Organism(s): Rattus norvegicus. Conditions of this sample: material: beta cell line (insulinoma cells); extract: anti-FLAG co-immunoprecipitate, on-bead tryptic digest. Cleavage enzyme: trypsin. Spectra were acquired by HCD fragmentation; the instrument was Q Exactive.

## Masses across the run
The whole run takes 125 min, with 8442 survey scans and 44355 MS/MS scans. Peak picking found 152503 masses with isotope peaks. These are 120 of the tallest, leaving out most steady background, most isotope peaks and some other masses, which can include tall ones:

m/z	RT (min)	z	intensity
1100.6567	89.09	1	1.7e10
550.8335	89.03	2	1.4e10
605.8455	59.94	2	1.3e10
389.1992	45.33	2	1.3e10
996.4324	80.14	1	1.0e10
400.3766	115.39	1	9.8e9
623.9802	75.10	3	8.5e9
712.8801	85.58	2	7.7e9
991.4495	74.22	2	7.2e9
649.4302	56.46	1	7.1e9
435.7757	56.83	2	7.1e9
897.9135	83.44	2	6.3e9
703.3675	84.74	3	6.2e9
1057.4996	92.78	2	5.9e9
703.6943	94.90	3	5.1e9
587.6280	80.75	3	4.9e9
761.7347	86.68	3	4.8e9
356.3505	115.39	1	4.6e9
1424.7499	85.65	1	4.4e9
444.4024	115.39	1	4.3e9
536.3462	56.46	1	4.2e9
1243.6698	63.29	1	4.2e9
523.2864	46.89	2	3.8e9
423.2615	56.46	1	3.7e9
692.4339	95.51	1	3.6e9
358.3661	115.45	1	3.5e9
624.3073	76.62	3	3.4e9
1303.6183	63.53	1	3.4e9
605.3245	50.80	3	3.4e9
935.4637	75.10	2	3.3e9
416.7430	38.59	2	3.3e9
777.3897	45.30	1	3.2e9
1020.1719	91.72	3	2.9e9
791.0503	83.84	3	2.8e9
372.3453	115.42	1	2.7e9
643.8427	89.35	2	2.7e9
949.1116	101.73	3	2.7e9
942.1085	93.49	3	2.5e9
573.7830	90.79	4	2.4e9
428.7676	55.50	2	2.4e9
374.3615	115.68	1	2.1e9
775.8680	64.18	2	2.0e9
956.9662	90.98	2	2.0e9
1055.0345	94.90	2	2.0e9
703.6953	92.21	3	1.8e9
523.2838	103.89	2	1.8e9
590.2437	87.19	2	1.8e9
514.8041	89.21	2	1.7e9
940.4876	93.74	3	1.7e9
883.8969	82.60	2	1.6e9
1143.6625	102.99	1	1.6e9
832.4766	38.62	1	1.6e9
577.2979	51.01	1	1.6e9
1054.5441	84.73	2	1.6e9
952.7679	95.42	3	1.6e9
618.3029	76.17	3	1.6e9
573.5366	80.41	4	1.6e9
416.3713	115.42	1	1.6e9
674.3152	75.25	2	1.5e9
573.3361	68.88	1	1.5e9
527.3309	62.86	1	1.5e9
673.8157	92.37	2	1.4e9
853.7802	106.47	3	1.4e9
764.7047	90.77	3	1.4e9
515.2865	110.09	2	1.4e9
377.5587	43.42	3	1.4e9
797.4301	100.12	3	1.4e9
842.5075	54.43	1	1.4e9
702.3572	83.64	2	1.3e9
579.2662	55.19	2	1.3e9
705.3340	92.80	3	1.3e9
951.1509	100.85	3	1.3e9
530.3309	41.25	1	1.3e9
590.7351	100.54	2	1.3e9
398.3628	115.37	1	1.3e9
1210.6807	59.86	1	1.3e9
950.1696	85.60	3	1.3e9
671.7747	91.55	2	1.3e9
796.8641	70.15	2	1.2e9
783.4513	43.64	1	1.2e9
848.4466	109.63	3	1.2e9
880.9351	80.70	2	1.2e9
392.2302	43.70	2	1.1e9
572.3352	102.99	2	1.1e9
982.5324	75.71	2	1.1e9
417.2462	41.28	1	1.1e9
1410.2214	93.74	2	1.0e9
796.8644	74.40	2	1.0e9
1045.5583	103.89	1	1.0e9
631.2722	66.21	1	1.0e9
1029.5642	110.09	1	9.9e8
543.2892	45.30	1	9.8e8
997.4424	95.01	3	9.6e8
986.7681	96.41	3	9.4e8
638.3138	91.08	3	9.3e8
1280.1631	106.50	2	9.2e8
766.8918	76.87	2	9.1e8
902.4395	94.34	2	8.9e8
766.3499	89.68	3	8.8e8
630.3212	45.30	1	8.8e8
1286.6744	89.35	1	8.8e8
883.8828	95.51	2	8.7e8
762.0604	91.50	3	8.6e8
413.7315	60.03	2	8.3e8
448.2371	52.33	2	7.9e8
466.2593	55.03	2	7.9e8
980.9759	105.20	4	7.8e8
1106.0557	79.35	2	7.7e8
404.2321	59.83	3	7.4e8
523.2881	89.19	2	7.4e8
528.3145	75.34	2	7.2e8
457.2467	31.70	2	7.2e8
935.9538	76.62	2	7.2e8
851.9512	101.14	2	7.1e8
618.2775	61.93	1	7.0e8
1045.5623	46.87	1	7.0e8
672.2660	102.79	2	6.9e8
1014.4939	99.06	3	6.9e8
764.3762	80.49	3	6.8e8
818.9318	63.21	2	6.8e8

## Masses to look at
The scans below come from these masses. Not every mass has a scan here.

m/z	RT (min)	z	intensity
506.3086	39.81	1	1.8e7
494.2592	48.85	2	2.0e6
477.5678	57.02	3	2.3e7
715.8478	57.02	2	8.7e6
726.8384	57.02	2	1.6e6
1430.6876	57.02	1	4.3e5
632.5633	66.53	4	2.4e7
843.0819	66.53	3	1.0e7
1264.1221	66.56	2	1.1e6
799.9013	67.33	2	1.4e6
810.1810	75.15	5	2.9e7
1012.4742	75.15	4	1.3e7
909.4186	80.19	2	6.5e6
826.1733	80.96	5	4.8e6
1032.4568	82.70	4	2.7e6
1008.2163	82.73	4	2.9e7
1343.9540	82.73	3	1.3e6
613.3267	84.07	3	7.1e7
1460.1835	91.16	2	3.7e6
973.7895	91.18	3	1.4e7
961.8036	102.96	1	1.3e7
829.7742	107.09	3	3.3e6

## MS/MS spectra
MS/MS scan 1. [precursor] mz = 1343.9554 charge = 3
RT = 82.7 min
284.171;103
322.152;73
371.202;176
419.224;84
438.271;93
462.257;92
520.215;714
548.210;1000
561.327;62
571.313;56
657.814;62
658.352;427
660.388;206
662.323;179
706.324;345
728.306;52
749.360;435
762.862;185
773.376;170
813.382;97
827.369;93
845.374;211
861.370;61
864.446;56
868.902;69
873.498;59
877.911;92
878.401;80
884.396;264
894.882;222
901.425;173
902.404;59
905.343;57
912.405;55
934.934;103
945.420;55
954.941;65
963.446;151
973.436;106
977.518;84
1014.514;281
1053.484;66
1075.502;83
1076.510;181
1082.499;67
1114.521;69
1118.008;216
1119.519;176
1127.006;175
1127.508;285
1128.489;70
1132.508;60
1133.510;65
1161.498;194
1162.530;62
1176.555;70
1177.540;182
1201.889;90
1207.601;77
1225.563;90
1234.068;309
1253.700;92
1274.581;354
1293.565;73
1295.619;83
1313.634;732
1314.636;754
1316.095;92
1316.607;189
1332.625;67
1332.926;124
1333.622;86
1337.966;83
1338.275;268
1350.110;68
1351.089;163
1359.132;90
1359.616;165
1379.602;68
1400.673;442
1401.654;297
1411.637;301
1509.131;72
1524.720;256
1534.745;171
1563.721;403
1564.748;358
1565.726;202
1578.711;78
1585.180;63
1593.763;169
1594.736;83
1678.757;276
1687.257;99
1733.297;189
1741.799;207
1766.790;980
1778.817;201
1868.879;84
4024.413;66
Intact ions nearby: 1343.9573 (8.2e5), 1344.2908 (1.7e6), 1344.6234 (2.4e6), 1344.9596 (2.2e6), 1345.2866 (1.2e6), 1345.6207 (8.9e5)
ID: [Gln->pyro-Glu]-QSPDHPTVGAGMLHITENGPTEVDYSPSDIQDSSLSHK, almost certain
Matched peaks: 284.171 -> y2, 371.202 -> y3, 571.313 -> y5, 658.352 -> y6, 773.376 -> y7, 901.425 -> y8, 1014.514 -> y9, 1313.634 -> y12, 1400.673 -> y13, 1563.721 -> y14, 1678.757 -> y15, 1564.748 -> y29^2, 1741.799 -> y33^2, 548.210 -> b5, 845.374 -> b8, 902.404 -> b9, 973.436 -> b10, 1161.498 -> b12, 1274.581 -> b13, 1411.637 -> b14, 706.324 -> b14^2, 1524.720 -> b15, 762.862 -> b15^2, 813.382 -> b16^2, 877.911 -> b17^2, 1868.879 -> b18, 934.934 -> b18^2, 963.446 -> b19^2, 1127.006 -> b22^2, 1176.555 -> b23^2, 1234.068 -> b24^2, 1359.132 -> b26^2, 1295.619 -> y12-18, 945.420 -> y17-17^2, 1733.297 -> y33-17^2, 728.306 -> b7-18, 827.369 -> b8-18, 884.396 -> b9-18, 868.902 -> b17-18^2, 954.941 -> b19-17^2, 1053.484 -> b21-18^2, 1118.008 -> b22-18^2, 1225.563 -> b24-17^2, 1350.110 -> b26-18^2, 520.215 -> a5, 1133.510 -> a12, 1337.966 -> prec-18^3, 1338.275 -> prec-17^3, 1127.508 -> b22^2+i, 1314.636 -> y12+i

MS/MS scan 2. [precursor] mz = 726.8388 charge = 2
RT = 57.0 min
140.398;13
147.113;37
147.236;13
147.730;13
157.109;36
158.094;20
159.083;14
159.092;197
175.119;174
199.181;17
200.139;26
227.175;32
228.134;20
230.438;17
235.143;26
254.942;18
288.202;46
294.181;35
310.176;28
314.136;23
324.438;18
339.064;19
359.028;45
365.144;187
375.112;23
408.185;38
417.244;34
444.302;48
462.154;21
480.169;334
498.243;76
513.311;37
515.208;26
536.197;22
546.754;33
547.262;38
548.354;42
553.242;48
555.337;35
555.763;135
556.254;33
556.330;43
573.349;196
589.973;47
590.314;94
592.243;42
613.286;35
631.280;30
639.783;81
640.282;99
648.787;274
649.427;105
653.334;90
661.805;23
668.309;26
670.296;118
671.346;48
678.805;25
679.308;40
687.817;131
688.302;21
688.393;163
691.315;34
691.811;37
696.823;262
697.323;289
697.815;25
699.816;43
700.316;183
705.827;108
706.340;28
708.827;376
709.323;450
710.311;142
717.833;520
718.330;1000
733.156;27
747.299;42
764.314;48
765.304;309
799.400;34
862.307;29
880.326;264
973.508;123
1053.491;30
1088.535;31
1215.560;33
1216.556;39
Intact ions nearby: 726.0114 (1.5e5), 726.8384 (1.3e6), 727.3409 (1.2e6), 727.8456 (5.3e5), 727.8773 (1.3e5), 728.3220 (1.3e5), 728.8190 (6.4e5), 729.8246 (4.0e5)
ID: NLDDGIDDERLR and a sodium ion in place of a proton (+21.982 Da), position not fixed by the fragments, highly likely
Matched peaks: 175.119 -> y1, 288.202 -> y2, 444.302 -> y3, 573.349 -> y4, 973.508 -> y8, 1088.535 -> y9, 228.134 -> b2, 365.144 -> b3, 480.169 -> b4, 765.304 -> b7, 880.326 -> b8, 639.783 -> b11^2, 157.109 -> y1-18, 158.094 -> y1-17, 555.337 -> y4-18, 671.346 -> y5-17, 462.154 -> b4-18, 747.299 -> b7-18, 200.139 -> a2, 717.833 -> prec-18^2, 718.330 -> prec-17^2, 640.282 -> b11^2+i

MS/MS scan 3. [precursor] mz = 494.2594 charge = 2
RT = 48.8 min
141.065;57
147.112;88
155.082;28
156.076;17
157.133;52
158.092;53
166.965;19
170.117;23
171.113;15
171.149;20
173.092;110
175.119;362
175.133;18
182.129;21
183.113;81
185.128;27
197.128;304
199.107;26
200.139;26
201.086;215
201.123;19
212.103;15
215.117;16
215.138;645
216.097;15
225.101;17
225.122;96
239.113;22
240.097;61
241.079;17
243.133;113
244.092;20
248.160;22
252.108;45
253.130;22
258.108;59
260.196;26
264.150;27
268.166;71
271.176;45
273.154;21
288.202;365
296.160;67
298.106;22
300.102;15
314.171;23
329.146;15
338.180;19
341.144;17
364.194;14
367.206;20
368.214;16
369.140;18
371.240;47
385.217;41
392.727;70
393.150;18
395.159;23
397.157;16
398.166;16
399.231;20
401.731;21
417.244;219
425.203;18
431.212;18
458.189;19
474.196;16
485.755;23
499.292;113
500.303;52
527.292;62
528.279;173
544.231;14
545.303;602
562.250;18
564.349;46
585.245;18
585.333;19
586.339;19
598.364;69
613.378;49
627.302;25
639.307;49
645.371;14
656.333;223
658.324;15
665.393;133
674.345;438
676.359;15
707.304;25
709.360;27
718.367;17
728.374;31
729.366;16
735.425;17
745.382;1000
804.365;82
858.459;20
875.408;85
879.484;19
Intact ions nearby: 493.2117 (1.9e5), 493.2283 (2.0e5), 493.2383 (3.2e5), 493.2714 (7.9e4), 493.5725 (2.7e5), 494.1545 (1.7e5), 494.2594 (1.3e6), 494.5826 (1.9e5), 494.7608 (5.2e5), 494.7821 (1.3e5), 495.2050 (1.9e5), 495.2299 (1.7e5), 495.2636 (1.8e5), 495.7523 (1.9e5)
ID: ELAEQELR, almost certain
Matched peaks: 175.119 -> y1, 288.202 -> y2, 417.244 -> y3, 545.303 -> y4, 273.154 -> y4^2, 674.345 -> y5, 745.382 -> y6, 858.459 -> y7, 243.133 -> b2, 314.171 -> b3, 158.092 -> y1-17, 271.176 -> y2-17, 399.231 -> y3-18, 527.292 -> y4-18, 528.279 -> y4-17, 264.150 -> y4-18^2, 656.333 -> y5-18, 225.122 -> b2-18, 296.160 -> b3-18, 425.203 -> b4-18, 215.138 -> a2, 157.133 -> internal-LA-28, 173.092 -> internal-AE-28, 185.128 -> internal-LA, 201.086 -> internal-AE, 240.097 -> internal-EQ-18, 258.108 -> internal-EQ, 329.146 -> internal-AEQ, 458.189 -> internal-AEQE

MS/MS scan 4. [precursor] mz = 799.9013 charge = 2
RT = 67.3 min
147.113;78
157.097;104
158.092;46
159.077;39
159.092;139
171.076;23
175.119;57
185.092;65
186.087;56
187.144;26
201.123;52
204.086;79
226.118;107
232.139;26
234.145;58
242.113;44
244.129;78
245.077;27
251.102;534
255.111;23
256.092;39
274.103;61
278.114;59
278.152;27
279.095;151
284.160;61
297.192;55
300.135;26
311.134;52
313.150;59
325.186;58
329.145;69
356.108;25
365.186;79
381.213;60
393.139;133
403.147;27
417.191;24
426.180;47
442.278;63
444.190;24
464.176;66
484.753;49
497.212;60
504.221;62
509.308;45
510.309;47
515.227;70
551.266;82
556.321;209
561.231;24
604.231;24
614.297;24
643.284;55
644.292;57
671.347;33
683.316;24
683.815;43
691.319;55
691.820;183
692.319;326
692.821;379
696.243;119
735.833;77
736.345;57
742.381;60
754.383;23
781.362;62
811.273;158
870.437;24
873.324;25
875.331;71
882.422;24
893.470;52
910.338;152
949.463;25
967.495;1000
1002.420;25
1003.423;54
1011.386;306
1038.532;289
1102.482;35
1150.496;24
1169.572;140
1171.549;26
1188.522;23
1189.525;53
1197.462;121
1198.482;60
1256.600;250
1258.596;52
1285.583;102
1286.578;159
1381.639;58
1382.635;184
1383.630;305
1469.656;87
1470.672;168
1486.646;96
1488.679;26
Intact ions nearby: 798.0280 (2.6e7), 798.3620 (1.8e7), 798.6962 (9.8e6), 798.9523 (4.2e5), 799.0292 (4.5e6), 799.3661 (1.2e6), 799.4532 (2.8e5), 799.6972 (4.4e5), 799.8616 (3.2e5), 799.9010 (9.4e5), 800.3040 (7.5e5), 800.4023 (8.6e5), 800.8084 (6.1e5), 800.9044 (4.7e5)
ID: VGSVSMAPQADNPLGR, almost certain
Matched peaks: 175.119 -> y1, 232.139 -> y2, 442.278 -> y4, 556.321 -> y5, 671.347 -> y6, 742.381 -> y7, 870.437 -> y8, 967.495 -> y9, 1038.532 -> y10, 1169.572 -> y11, 1256.600 -> y12, 157.097 -> b2, 244.129 -> b3, 158.092 -> y1-17, 226.118 -> b3-18, 325.186 -> b4-18, 614.297 -> b7-18, 300.135 -> internal-MAP

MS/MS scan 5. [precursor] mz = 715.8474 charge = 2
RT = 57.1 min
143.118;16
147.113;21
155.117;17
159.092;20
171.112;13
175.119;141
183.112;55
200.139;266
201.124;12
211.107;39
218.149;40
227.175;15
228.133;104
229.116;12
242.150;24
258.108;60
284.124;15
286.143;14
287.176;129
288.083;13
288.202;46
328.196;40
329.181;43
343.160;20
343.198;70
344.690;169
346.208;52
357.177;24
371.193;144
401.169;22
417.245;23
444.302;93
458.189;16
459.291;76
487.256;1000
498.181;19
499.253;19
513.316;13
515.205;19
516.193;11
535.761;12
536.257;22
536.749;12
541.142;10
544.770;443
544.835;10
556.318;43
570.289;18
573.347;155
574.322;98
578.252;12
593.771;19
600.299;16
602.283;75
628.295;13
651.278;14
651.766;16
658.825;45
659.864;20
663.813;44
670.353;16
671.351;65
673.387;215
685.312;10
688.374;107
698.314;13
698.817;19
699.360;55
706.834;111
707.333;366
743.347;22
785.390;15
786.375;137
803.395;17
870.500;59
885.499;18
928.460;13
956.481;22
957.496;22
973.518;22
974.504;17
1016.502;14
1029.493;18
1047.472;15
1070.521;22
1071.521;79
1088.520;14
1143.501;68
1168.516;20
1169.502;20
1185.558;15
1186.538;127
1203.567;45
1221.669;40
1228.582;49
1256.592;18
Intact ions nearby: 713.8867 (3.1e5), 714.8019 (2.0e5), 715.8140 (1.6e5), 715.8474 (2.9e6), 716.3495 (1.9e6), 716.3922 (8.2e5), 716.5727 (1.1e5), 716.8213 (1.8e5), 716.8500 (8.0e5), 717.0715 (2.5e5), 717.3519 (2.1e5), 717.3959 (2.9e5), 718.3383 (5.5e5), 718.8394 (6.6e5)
Relative to scan 2, this peptide measures about 21.98 Da lighter. Shared peaks include scan 2's b2, y1, y2, y3, y4, y8 and y9. Shifted by that mass: that scan's b3 to 343.160, b4 to 458.189.
ID: NLDDGIDDERLR, almost certain
Matched peaks: 175.119 -> y1, 288.202 -> y2, 444.302 -> y3, 573.347 -> y4, 688.374 -> y5, 803.395 -> y6, 973.518 -> y8, 487.256 -> y8^2, 1088.520 -> y9, 544.770 -> y9^2, 1203.567 -> y10, 602.283 -> y10^2, 658.825 -> y11^2, 228.133 -> b2, 343.160 -> b3, 458.189 -> b4, 515.205 -> b5, 628.295 -> b6, 1143.501 -> b10, 1256.592 -> b11, 556.318 -> y4-17, 670.353 -> y5-18, 671.351 -> y5-17, 785.390 -> y6-18, 786.375 -> y6-17, 956.481 -> y8-17, 1070.521 -> y9-18, 1071.521 -> y9-17, 535.761 -> y9-18^2, 536.257 -> y9-17^2, 1185.558 -> y10-18, 1186.538 -> y10-17, 593.771 -> y10-17^2, 211.107 -> b2-17, 498.181 -> b5-17, 200.139 -> a2, 600.299 -> a6, 1228.582 -> a11, 706.834 -> prec-18^2, 707.333 -> prec-17^2, 143.118 -> internal-GI-28, 171.112 -> internal-GI, 201.124 -> internal-LD-28, 229.116 -> internal-LD, 288.083 -> internal-DDG, 401.169 -> internal-LDDG

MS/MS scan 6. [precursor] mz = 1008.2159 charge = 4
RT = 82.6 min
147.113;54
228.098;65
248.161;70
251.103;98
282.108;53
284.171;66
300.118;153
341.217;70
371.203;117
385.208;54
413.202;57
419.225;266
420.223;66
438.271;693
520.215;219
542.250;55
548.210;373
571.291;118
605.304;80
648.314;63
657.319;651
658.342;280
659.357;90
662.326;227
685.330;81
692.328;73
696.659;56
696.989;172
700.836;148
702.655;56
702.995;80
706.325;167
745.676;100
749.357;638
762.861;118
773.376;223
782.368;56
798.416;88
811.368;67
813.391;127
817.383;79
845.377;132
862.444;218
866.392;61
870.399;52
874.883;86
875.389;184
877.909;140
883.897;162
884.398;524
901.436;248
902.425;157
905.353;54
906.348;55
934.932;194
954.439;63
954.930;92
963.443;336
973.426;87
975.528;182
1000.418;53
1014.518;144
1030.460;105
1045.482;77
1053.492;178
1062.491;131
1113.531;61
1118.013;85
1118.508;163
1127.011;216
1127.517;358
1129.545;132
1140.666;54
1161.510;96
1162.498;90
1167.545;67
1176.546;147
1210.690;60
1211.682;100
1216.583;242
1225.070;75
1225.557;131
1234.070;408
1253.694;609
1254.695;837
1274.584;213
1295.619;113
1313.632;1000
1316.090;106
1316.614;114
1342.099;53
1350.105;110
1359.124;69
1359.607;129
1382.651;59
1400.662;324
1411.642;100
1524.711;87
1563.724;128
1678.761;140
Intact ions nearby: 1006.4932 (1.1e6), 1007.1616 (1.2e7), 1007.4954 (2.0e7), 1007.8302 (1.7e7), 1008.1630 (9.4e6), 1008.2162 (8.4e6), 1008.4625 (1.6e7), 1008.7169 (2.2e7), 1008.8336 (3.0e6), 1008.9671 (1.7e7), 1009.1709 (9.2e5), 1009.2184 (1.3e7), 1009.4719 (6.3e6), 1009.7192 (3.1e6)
Same neutral mass as scan 1, at another charge and at about the same time. The peaks in common include that scan's y3, y7, y8, y9, y12, y13, y14 and y15.
ID: [Gln->pyro-Glu]-QSPDHPTVGAGMLHITENGPTEVDYSPSDIQDSSLSHK, almost certain
Matched peaks: 147.113 -> y1, 284.171 -> y2, 371.203 -> y3, 773.376 -> y7, 901.436 -> y8, 1014.518 -> y9, 1129.545 -> y10, 1216.583 -> y11, 1313.632 -> y12, 657.319 -> y12^2, 1400.662 -> y13, 700.836 -> y13^2, 1563.724 -> y14, 782.368 -> y14^2, 1678.761 -> y15, 548.210 -> b5, 845.377 -> b8, 973.426 -> b10, 1030.460 -> b11, 1161.510 -> b12, 1274.584 -> b13, 1411.642 -> b14, 706.325 -> b14^2, 1524.711 -> b15, 762.861 -> b15^2, 813.391 -> b16^2, 877.909 -> b17^2, 934.932 -> b18^2, 963.443 -> b19^2, 1062.491 -> b21^2, 1127.011 -> b22^2, 1176.546 -> b23^2, 1234.070 -> b24^2, 1295.619 -> y12-18, 648.314 -> y12-18^2, 1382.651 -> y13-18, 692.328 -> y13-17^2, 954.439 -> b19-18^2, 954.930 -> b19-17^2, 1053.492 -> b21-18^2, 1118.013 -> b22-18^2, 1118.508 -> b22-17^2, 1167.545 -> b23-18^2, 1225.557 -> b24-17^2, 1350.105 -> b26-18^2, 520.215 -> a5, 817.383 -> a8, 251.103 -> internal-YS, 282.108 -> internal-SPD-18, 300.118 -> internal-SPD, 413.202 -> internal-PSDI, 1127.517 -> b22^2+i

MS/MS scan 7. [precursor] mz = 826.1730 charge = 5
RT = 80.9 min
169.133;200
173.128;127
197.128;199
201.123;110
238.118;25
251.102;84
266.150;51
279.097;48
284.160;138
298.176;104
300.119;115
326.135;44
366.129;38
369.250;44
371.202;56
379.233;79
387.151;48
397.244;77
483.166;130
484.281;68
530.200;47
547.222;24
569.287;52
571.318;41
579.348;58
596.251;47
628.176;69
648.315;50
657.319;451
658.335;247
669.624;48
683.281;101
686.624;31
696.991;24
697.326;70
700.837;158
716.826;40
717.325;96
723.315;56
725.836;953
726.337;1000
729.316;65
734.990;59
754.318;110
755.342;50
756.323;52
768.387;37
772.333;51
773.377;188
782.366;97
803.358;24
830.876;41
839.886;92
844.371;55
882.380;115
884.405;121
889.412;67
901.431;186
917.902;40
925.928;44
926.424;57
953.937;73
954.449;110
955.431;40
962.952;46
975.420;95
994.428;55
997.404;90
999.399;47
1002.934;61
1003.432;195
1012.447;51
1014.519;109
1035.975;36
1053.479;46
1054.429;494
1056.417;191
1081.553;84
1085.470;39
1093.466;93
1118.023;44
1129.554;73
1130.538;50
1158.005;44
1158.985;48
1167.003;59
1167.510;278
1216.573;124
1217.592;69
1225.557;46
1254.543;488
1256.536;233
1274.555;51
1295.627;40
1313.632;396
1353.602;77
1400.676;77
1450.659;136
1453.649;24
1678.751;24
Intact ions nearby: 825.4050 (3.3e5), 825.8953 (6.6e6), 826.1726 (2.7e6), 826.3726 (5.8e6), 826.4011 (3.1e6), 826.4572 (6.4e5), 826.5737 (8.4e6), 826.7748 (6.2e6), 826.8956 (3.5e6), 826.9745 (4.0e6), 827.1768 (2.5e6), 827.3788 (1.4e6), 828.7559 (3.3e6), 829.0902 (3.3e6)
ID: QS[Phospho]PDHPTVGAGMLHITENGPTEVDYSPSDIQDSSLSHK, about even
Matched peaks: 371.202 -> y3, 484.281 -> y4, 571.318 -> y5, 773.377 -> y7, 901.431 -> y8, 1014.519 -> y9, 1129.554 -> y10, 1216.573 -> y11, 1313.632 -> y12, 657.319 -> y12^2, 1400.676 -> y13, 700.837 -> y13^2, 782.366 -> y14^2, 1678.751 -> y15, 839.886 -> y15^2, 889.412 -> y16^2, 953.937 -> y17^2, 999.399 -> b9, 884.405 -> y8-17, 1295.627 -> y12-18, 648.315 -> y12-18^2, 830.876 -> y15-18^2, 547.222 -> b5-98, 628.176 -> b5-17, 917.902 -> b17-17^2, 962.952 -> b19-98^2, 1002.934 -> b19-18^2, 1003.432 -> b19-17^2, 1167.003 -> b22-17^2, 1450.659 -> b28-98^2, 298.176 -> internal-PTV, 300.119 -> internal-PSD, 366.129 -> internal-DYS, 387.151 -> internal-SPSD

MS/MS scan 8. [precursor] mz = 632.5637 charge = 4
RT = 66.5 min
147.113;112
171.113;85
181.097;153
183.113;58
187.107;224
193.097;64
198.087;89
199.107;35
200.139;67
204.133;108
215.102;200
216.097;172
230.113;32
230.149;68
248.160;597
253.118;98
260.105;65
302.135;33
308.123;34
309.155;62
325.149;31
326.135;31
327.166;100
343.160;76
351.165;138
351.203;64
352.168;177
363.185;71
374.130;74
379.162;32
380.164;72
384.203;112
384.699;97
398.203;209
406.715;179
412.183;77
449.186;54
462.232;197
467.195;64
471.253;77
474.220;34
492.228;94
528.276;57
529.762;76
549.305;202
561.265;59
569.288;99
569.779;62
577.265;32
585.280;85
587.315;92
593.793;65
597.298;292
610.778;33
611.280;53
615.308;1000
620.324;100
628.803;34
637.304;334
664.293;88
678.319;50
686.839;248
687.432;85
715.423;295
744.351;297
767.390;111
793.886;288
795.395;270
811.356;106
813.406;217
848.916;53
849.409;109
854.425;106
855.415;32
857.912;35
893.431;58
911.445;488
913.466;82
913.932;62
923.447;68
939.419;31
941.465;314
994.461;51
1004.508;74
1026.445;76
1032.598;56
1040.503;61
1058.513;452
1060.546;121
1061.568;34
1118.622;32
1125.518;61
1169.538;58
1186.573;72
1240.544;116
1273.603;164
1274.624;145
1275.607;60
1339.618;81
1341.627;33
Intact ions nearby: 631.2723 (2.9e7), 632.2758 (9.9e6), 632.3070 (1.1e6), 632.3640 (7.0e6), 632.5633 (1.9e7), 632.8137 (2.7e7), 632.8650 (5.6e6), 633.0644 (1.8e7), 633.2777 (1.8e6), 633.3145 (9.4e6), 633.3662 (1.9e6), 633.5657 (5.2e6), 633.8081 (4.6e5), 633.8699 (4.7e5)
ID: KLGGDGSPTQVDVSQFGSFKEDTK, almost certain
Matched peaks: 147.113 -> y1, 248.160 -> y2, 363.185 -> y3, 492.228 -> y4, 620.324 -> y5, 767.390 -> y6, 384.203 -> y6^2, 854.425 -> y7, 911.445 -> y8, 1058.513 -> y9, 529.762 -> y9^2, 1186.573 -> y10, 593.793 -> y10^2, 1273.603 -> y11, 637.304 -> y11^2, 686.839 -> y12^2, 744.351 -> y13^2, 793.886 -> y14^2, 857.912 -> y15^2, 471.253 -> b5, 528.276 -> b6, 615.308 -> b7, 813.406 -> b9, 941.465 -> b10, 230.149 -> y2-18, 474.220 -> y4-18, 893.431 -> y8-18, 1040.503 -> y9-18, 1169.538 -> y10-17, 585.280 -> y10-17^2, 678.319 -> y12-17^2, 848.916 -> y15-18^2, 849.409 -> y15-17^2, 597.298 -> b7-18, 795.395 -> b9-18, 398.203 -> b9-18^2, 923.447 -> b10-18, 462.232 -> b10-18^2, 587.315 -> a7, 913.466 -> a10, 171.113 -> internal-LG, 181.097 -> internal-PT-18, 187.107 -> internal-VS, 198.087 -> internal-SQ-18, 199.107 -> internal-PT, 215.102 -> internal-VD, 216.097 -> internal-SQ, 230.113 -> internal-TQ, 302.135 -> internal-DVS, 309.155 -> internal-PTQ-18, 327.166 -> internal-PTQ, 343.160 -> internal-QVD

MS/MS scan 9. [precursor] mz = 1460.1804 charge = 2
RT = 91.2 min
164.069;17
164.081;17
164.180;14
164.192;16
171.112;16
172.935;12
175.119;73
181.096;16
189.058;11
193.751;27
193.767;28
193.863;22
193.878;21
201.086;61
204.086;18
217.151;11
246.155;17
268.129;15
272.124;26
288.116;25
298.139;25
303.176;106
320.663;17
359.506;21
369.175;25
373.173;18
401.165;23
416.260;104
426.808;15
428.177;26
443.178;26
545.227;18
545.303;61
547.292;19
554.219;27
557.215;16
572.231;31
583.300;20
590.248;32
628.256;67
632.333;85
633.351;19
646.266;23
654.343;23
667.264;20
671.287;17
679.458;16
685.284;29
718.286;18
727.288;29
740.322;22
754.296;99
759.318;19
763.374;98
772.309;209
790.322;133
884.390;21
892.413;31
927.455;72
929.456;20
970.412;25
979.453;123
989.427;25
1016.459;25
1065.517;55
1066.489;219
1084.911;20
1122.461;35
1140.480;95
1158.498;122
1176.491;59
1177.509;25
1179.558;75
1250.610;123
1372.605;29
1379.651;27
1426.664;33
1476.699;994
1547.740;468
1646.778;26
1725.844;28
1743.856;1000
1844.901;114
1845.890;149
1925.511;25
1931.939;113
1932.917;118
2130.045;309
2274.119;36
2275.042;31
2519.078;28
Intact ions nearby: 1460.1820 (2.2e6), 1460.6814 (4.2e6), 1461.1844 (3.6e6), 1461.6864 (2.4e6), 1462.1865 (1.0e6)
ID: AEAESGTGSPTSTPVAPEALSSEMSELGAR, almost certain
Matched peaks: 175.119 -> y1, 246.155 -> y2, 303.176 -> y3, 416.260 -> y4, 545.303 -> y5, 632.333 -> y6, 763.374 -> y7, 892.413 -> y8, 979.453 -> y9, 1066.489 -> y10, 1179.558 -> y11, 1250.610 -> y12, 1379.651 -> y13, 1476.699 -> y14, 1547.740 -> y15, 1646.778 -> y16, 1743.856 -> y17, 1844.901 -> y18, 1931.939 -> y19, 2130.045 -> y21, 1065.517 -> y21^2, 2274.119 -> y23, 201.086 -> b2, 272.124 -> b3, 401.165 -> b4, 545.227 -> b6, 646.266 -> b7, 790.322 -> b9, 1176.491 -> b13, 1372.605 -> b15, 1725.844 -> y17-18, 628.256 -> b7-18, 685.284 -> b8-18, 772.309 -> b9-18, 970.412 -> b11-18, 1158.498 -> b13-18, 373.173 -> a4, 171.112 -> internal-VA, 288.116 -> internal-AES, 298.139 -> internal-APE, 369.175 -> internal-APEA, 1845.890 -> y18+i

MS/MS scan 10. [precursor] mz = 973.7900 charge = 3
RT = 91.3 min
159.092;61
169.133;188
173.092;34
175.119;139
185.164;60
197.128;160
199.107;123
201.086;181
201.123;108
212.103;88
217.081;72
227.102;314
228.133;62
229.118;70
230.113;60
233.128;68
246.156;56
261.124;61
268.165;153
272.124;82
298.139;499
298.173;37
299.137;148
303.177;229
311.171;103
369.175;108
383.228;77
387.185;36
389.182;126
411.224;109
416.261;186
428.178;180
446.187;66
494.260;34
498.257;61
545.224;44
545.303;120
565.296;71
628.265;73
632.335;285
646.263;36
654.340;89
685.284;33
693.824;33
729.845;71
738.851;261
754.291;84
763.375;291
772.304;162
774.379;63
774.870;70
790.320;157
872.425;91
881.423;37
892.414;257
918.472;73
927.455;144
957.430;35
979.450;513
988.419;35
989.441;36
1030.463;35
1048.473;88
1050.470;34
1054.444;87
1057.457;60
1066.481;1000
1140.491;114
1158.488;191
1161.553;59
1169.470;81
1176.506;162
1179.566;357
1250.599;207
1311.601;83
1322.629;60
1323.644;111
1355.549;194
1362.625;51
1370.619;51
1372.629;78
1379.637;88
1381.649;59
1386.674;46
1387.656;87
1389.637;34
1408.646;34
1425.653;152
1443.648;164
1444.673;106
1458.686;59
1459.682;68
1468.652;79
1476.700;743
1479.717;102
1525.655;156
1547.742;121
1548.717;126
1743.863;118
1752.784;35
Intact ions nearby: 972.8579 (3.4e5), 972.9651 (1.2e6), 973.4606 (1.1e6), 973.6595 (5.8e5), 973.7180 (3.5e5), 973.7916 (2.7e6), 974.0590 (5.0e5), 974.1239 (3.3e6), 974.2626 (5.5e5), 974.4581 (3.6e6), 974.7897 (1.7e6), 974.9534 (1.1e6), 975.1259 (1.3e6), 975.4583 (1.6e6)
Same neutral mass as scan 9, in a different charge state and at about the same time. The peaks in common include that scan's y9, y10, y11, y12, y13, y14, y15 and y17.
ID: AEAESGTGSPTSTPVAPEALSSEMSELGAR, almost certain
Matched peaks: 175.119 -> y1, 246.156 -> y2, 303.177 -> y3, 416.261 -> y4, 545.303 -> y5, 632.335 -> y6, 763.375 -> y7, 892.414 -> y8, 979.450 -> y9, 1066.481 -> y10, 1179.566 -> y11, 1250.599 -> y12, 1379.637 -> y13, 1476.700 -> y14, 738.851 -> y14^2, 1547.742 -> y15, 774.379 -> y15^2, 1743.863 -> y17, 872.425 -> y17^2, 201.086 -> b2, 272.124 -> b3, 545.224 -> b6, 646.263 -> b7, 790.320 -> b9, 988.419 -> b11, 1176.506 -> b13, 1372.629 -> b15, 1443.648 -> b16, 1048.473 -> y10-18, 1161.553 -> y11-18, 1362.625 -> y13-17, 1458.686 -> y14-18, 1459.682 -> y14-17, 729.845 -> y14-18^2, 628.265 -> b7-18, 685.284 -> b8-18, 772.304 -> b9-18, 1158.488 -> b13-18, 1425.653 -> b16-18, 173.092 -> a2, 169.133 -> internal-PV-28, 197.128 -> internal-PV, 199.107 -> internal-PT, 201.123 -> internal-LS, 217.081 -> internal-ES, 227.102 -> internal-PE, 268.165 -> internal-PVA, 298.139 -> internal-APE, 369.175 -> internal-APEA, 387.185 -> internal-PTST, 411.224 -> internal-PEAL, 494.260 -> internal-PVAPE, 498.257 -> internal-PEALS, 565.296 -> internal-PVAPEA

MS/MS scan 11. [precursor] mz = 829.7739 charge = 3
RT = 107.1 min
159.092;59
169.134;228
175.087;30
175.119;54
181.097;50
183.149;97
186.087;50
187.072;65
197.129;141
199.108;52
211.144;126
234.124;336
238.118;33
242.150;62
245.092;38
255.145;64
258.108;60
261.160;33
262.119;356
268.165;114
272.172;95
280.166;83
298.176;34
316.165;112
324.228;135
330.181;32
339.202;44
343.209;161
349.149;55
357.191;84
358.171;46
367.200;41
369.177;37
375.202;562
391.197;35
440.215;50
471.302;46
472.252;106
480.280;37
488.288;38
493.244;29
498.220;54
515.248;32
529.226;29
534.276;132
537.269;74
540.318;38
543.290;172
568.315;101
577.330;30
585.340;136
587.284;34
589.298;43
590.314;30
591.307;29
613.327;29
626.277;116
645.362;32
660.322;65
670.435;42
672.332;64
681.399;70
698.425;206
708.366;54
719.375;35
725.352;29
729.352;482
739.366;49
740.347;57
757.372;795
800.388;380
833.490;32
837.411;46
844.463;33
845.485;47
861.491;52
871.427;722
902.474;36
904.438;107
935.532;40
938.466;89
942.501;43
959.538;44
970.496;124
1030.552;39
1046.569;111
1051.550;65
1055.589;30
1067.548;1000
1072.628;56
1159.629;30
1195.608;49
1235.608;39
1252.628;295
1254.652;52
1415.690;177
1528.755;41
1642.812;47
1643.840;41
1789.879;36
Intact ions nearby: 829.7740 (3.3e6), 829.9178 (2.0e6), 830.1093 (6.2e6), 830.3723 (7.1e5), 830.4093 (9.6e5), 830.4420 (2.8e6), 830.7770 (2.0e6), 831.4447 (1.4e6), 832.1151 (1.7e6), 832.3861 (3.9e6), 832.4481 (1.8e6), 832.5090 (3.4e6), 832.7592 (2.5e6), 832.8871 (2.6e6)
ID: NFLPILFNLYGQPVAAGEAEAPR, almost certain
Matched peaks: 175.119 -> y1, 272.172 -> y2, 343.209 -> y3, 543.290 -> y5, 672.332 -> y6, 729.352 -> y7, 800.388 -> y8, 871.427 -> y9, 970.496 -> y10, 1067.548 -> y11, 534.276 -> y11^2, 1195.608 -> y12, 1252.628 -> y13, 1415.690 -> y14, 1642.812 -> y16, 1789.879 -> y17, 262.119 -> b2, 375.202 -> b3, 472.252 -> b4, 585.340 -> b5, 698.425 -> b6, 845.485 -> b7, 959.538 -> b8, 1072.628 -> b9, 255.145 -> y2-17, 589.298 -> y12-18^2, 1235.608 -> y13-17, 245.092 -> b2-17, 357.191 -> b3-18, 568.315 -> b5-17, 681.399 -> b6-17, 942.501 -> b8-17, 1055.589 -> b9-17, 234.124 -> a2, 169.134 -> internal-PV-28, 183.149 -> internal-LP-28, 186.087 -> internal-GQ, 187.072 -> internal-GE, 197.129 -> internal-PV, 211.144 -> internal-LP, 242.150 -> internal-VAA, 258.108 -> internal-AGE, 261.160 -> internal-FL, 268.165 -> internal-PVA, 324.228 -> internal-LPI, 339.202 -> internal-PVAA, 349.149 -> internal-YGQ, 369.177 -> internal-AEAP, 391.197 -> internal-NLY, 488.288 -> internal-ILFN

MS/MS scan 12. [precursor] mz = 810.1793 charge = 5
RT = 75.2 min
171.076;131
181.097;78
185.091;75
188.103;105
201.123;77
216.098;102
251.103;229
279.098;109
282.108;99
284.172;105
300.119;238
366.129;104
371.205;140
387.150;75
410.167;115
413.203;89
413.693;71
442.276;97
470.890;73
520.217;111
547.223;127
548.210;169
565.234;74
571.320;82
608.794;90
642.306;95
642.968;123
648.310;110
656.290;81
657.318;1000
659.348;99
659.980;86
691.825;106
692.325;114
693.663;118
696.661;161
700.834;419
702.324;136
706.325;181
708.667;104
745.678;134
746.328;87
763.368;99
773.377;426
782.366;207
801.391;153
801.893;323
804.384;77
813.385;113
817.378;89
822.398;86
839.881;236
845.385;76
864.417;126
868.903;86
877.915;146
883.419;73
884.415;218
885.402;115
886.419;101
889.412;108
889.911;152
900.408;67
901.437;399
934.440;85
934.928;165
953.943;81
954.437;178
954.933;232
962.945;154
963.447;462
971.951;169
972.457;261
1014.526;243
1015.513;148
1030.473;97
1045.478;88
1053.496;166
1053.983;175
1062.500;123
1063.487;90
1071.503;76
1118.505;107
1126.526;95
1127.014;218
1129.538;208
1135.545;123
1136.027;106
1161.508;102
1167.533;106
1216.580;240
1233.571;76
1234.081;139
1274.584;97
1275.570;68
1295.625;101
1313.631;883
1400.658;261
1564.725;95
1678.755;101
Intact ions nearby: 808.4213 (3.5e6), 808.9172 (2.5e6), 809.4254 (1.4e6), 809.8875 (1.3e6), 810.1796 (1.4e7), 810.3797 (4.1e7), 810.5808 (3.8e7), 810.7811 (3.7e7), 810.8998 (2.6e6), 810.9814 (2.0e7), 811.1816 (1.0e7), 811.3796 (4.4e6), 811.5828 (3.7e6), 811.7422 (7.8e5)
Relative to scan 1, this peptide measures about 17.02 Da heavier. Recurring here: that scan's y5, y7, y8, y9, y12, y13, y15 and y29^2. Shifted by that mass, divided by the ion's charge: scan 1's b5 to 565.234, b17^2 to 886.419, b19^2 to 971.951.
ID: QSPDHPTVGAGMLHITENGPTEVDYSPSDIQDSSLSHK, almost certain
Matched peaks: 284.172 -> y2, 371.205 -> y3, 571.320 -> y5, 773.377 -> y7, 901.437 -> y8, 1014.526 -> y9, 1129.538 -> y10, 1216.580 -> y11, 608.794 -> y11^2, 1313.631 -> y12, 657.318 -> y12^2, 1400.658 -> y13, 700.834 -> y13^2, 782.366 -> y14^2, 1678.755 -> y15, 839.881 -> y15^2, 889.412 -> y16^2, 953.943 -> y17^2, 702.324 -> y19^3, 1564.725 -> y29^2, 1062.500 -> y30^3, 216.098 -> b2, 565.234 -> b5, 886.419 -> b17^2, 971.951 -> b19^2, 648.310 -> b19^3, 1135.545 -> b22^2, 883.419 -> y8-18, 884.415 -> y8-17, 1295.625 -> y12-18, 691.825 -> y13-18^2, 692.325 -> y13-17^2, 410.167 -> b4-18, 547.223 -> b5-18, 548.210 -> b5-17, 845.385 -> b8-17, 972.457 -> b10-18, 1030.473 -> b11-17, 1161.508 -> b12-17, 1274.584 -> b13-17, 706.325 -> b14-17^2, 813.385 -> b16-17^2, 877.915 -> b17-17^2, 934.440 -> b18-18^2, 934.928 -> b18-17^2, 962.945 -> b19-18^2, 963.447 -> b19-17^2, 1126.526 -> b22-18^2, 1127.014 -> b22-17^2, 1233.571 -> b24-18^2, 1234.081 -> b24-17^2, 188.103 -> a2, 185.091 -> internal-SP, 201.123 -> internal-TV, 251.103 -> internal-YS, 279.098 -> internal-DY, 282.108 -> internal-SPD-18, 300.119 -> internal-SPD, 366.129 -> internal-DYS, 387.150 -> internal-SPSD, 413.203 -> internal-PSDI, 656.290 -> internal-PSDIQD, 889.911 -> y16^2+i, 954.437 -> y17^2+i, 954.933 -> y17^2+2i

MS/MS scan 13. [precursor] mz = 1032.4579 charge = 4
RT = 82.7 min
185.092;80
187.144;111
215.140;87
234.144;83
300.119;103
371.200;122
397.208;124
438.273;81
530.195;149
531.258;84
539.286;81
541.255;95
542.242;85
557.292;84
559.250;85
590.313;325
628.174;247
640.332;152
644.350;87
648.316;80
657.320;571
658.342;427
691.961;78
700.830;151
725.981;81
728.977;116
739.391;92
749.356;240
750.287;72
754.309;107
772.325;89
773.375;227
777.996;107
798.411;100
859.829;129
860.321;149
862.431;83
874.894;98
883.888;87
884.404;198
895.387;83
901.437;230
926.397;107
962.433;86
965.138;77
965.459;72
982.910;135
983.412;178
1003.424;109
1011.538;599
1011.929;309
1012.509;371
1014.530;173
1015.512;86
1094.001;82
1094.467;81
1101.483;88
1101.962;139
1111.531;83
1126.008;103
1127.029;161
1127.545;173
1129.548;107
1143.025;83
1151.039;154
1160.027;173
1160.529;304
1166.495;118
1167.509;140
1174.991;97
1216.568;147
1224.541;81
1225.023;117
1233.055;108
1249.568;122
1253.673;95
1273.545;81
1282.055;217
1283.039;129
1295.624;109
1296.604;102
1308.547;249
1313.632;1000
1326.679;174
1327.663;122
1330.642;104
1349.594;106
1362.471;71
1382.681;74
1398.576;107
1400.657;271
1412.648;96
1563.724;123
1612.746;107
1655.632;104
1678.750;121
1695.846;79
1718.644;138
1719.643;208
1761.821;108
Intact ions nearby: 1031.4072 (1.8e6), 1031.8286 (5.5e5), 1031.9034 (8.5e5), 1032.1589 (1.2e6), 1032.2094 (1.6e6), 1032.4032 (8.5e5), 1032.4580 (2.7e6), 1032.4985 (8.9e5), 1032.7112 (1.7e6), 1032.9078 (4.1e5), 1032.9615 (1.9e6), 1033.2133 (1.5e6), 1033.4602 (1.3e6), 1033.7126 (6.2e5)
Relative to scan 12, the neutral mass is about 79.94 Da heavier. Shared peaks include that scan's y9, y10, y11, y12, y12^2, y13, y13^2 and y15. Moved by the same mass, divided by the ion's charge: scan 12's b17^2 to 926.397, b19^2 to 1011.929.
ID: QS[Phospho]PDHPTVGAGMLHITENGPTEVDYSPSDIQDSSLSHK, highly likely
Matched peaks: 371.200 -> y3, 658.342 -> y6, 773.375 -> y7, 901.437 -> y8, 1014.530 -> y9, 1129.548 -> y10, 1216.568 -> y11, 1313.632 -> y12, 657.320 -> y12^2, 1400.657 -> y13, 700.830 -> y13^2, 1563.724 -> y14, 1678.750 -> y15, 541.255 -> b15^3, 926.397 -> b17^2, 983.412 -> b18^2, 1011.929 -> b19^2, 1225.023 -> b23^2, 640.332 -> y6-18, 884.404 -> y8-17, 1111.531 -> y10-18, 1295.624 -> y12-18, 1296.604 -> y12-17, 648.316 -> y12-18^2, 1382.681 -> y13-18, 628.174 -> b5-17, 1160.529 -> b12-98, 1003.424 -> b19-17^2, 1101.962 -> b21-18^2, 1166.495 -> b22-18^2, 1273.545 -> b24-18^2, 1398.576 -> b26-18^2, 185.092 -> internal-SP, 187.144 -> internal-IT-28, 215.140 -> internal-IT, 300.119 -> internal-PSD, 542.242 -> internal-PTEVD

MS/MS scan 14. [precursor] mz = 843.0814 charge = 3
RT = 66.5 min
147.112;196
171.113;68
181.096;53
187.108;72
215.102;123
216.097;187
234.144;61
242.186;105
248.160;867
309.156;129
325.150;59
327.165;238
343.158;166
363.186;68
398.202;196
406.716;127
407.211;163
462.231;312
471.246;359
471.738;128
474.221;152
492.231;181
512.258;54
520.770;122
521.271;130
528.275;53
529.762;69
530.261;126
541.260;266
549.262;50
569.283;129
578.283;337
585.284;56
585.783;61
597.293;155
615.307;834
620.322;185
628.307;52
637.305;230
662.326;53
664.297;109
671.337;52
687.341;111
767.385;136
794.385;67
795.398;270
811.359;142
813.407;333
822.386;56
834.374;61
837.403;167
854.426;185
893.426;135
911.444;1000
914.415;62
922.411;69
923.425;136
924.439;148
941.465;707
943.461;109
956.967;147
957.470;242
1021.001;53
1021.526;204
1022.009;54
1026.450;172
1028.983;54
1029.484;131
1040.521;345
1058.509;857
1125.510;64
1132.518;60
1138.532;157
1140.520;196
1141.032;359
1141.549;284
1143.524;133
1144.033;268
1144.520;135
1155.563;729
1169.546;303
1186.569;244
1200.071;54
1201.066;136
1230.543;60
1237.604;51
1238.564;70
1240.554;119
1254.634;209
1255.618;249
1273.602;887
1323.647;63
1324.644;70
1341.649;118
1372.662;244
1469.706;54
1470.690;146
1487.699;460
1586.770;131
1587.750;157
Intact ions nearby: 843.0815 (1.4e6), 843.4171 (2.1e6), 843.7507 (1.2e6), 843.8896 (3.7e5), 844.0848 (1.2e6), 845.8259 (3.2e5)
Same neutral mass as scan 8, at another charge and at about the same time. The peaks in common include scan 8's y6, y7, y8, y9, y9^2, y10, y11 and y11^2.
ID: KLGGDGSPTQVDVSQFGSFKEDTK, almost certain
Matched peaks: 147.112 -> y1, 248.160 -> y2, 363.186 -> y3, 492.231 -> y4, 620.322 -> y5, 767.385 -> y6, 854.426 -> y7, 911.444 -> y8, 1058.509 -> y9, 529.762 -> y9^2, 1186.569 -> y10, 1273.602 -> y11, 637.305 -> y11^2, 1372.662 -> y12, 1487.699 -> y13, 1586.770 -> y14, 956.967 -> y17^2, 1028.983 -> y19^2, 1143.524 -> y22^2, 1200.071 -> y23^2, 242.186 -> b2, 528.275 -> b6, 615.307 -> b7, 813.407 -> b9, 407.211 -> b9^2, 941.465 -> b10, 1040.521 -> b11, 520.770 -> b11^2, 1155.563 -> b12, 578.283 -> b12^2, 1254.634 -> b13, 1341.649 -> b14, 671.337 -> b14^2, 1469.706 -> b15, 837.403 -> b17^2, 1140.520 -> b22^2, 474.221 -> y4-18, 893.426 -> y8-18, 1169.546 -> y10-17, 585.284 -> y10-17^2, 628.307 -> y11-18^2, 1470.690 -> y13-17, 597.293 -> b7-18, 795.398 -> b9-18, 398.202 -> b9-18^2, 924.439 -> b10-17, 462.231 -> b10-18^2, 512.258 -> b11-17^2, 1138.532 -> b12-17, 569.283 -> b12-18^2, 1237.604 -> b13-17, 1323.647 -> b14-18, 1324.644 -> b14-17, 662.326 -> b14-18^2, 171.113 -> internal-LG, 187.108 -> internal-VS, 215.102 -> internal-VD, 216.097 -> internal-SQ, 309.156 -> internal-PTQ-18, 327.165 -> internal-PTQ, 343.158 -> internal-QVD, 541.260 -> internal-PTQVD, 521.271 -> b11^2+i, 585.783 -> y10-17^2+i, 957.470 -> y17^2+i, 1144.033 -> y22^2+i

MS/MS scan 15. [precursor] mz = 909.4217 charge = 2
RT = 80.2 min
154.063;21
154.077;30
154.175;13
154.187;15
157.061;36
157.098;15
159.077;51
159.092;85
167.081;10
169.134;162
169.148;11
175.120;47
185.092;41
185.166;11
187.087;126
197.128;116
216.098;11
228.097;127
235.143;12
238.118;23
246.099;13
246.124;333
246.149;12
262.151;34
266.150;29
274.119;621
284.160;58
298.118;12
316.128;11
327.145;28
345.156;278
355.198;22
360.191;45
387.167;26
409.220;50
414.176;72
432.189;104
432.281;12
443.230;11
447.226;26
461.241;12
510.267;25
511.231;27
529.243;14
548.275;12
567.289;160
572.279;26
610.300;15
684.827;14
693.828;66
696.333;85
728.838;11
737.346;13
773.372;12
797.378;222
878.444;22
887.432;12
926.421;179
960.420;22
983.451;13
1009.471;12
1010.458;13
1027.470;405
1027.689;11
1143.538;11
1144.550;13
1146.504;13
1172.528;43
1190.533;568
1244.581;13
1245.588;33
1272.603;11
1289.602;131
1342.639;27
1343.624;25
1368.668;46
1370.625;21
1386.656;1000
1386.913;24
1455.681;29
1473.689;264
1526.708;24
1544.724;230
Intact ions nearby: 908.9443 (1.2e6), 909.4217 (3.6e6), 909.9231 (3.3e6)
ID: SWASPVYTETEGTFSR, almost certain
Matched peaks: 175.120 -> y1, 262.151 -> y2, 409.220 -> y3, 510.267 -> y4, 567.289 -> y5, 696.333 -> y6, 797.378 -> y7, 926.421 -> y8, 1027.470 -> y9, 1190.533 -> y10, 1289.602 -> y11, 1386.656 -> y12, 693.828 -> y12^2, 1473.689 -> y13, 737.346 -> y13^2, 1544.724 -> y14, 274.119 -> b2, 345.156 -> b3, 432.189 -> b4, 529.243 -> b5, 1172.528 -> y10-18, 684.827 -> y12-18^2, 1455.681 -> y13-18, 728.838 -> y13-17^2, 1526.708 -> y14-18, 327.145 -> b3-18, 414.176 -> b4-18, 511.231 -> b5-18, 610.300 -> b6-18, 246.124 -> a2, 157.098 -> internal-SP-28, 159.077 -> internal-AS, 167.081 -> internal-SP-18, 169.134 -> internal-PV-28, 185.092 -> internal-SP, 197.128 -> internal-PV, 266.150 -> internal-SPV-18, 284.160 -> internal-SPV, 355.198 -> internal-ASPV, 360.191 -> internal-PVY, 447.226 -> internal-SPVY, 461.241 -> internal-PVYT, 159.092 -> immonium W

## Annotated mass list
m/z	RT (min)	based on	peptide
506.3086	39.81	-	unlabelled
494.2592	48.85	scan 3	ELAEQELR
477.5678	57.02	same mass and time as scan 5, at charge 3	NLDDGIDDERLR
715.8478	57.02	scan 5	NLDDGIDDERLR
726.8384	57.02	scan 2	NLDDGIDDERLR with a sodium ion in place of a proton (+21.982 Da) (unlocalised)
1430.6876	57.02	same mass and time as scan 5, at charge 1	NLDDGIDDERLR
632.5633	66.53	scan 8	KLGGDGSPTQVDVSQFGSFKEDTK
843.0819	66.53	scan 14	KLGGDGSPTQVDVSQFGSFKEDTK
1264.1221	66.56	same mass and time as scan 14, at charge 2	KLGGDGSPTQVDVSQFGSFKEDTK
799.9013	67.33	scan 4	VGSVSMAPQADNPLGR
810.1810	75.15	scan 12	QSPDHPTVGAGMLHITENGPTEVDYSPSDIQDSSLSHK
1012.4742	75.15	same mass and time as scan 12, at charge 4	QSPDHPTVGAGMLHITENGPTEVDYSPSDIQDSSLSHK
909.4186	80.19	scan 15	SWASPVYTETEGTFSR
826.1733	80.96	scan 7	QS[Phospho]PDHPTVGAGMLHITENGPTEVDYSPSDIQDSSLSHK (only a guess)
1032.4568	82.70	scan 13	QS[Phospho]PDHPTVGAGMLHITENGPTEVDYSPSDIQDSSLSHK
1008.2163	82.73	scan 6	[Gln->pyro-Glu]-QSPDHPTVGAGMLHITENGPTEVDYSPSDIQDSSLSHK
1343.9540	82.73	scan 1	[Gln->pyro-Glu]-QSPDHPTVGAGMLHITENGPTEVDYSPSDIQDSSLSHK
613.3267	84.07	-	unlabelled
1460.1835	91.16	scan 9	AEAESGTGSPTSTPVAPEALSSEMSELGAR
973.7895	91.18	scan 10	AEAESGTGSPTSTPVAPEALSSEMSELGAR
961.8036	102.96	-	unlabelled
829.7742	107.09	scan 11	NFLPILFNLYGQPVAAGEAEAPR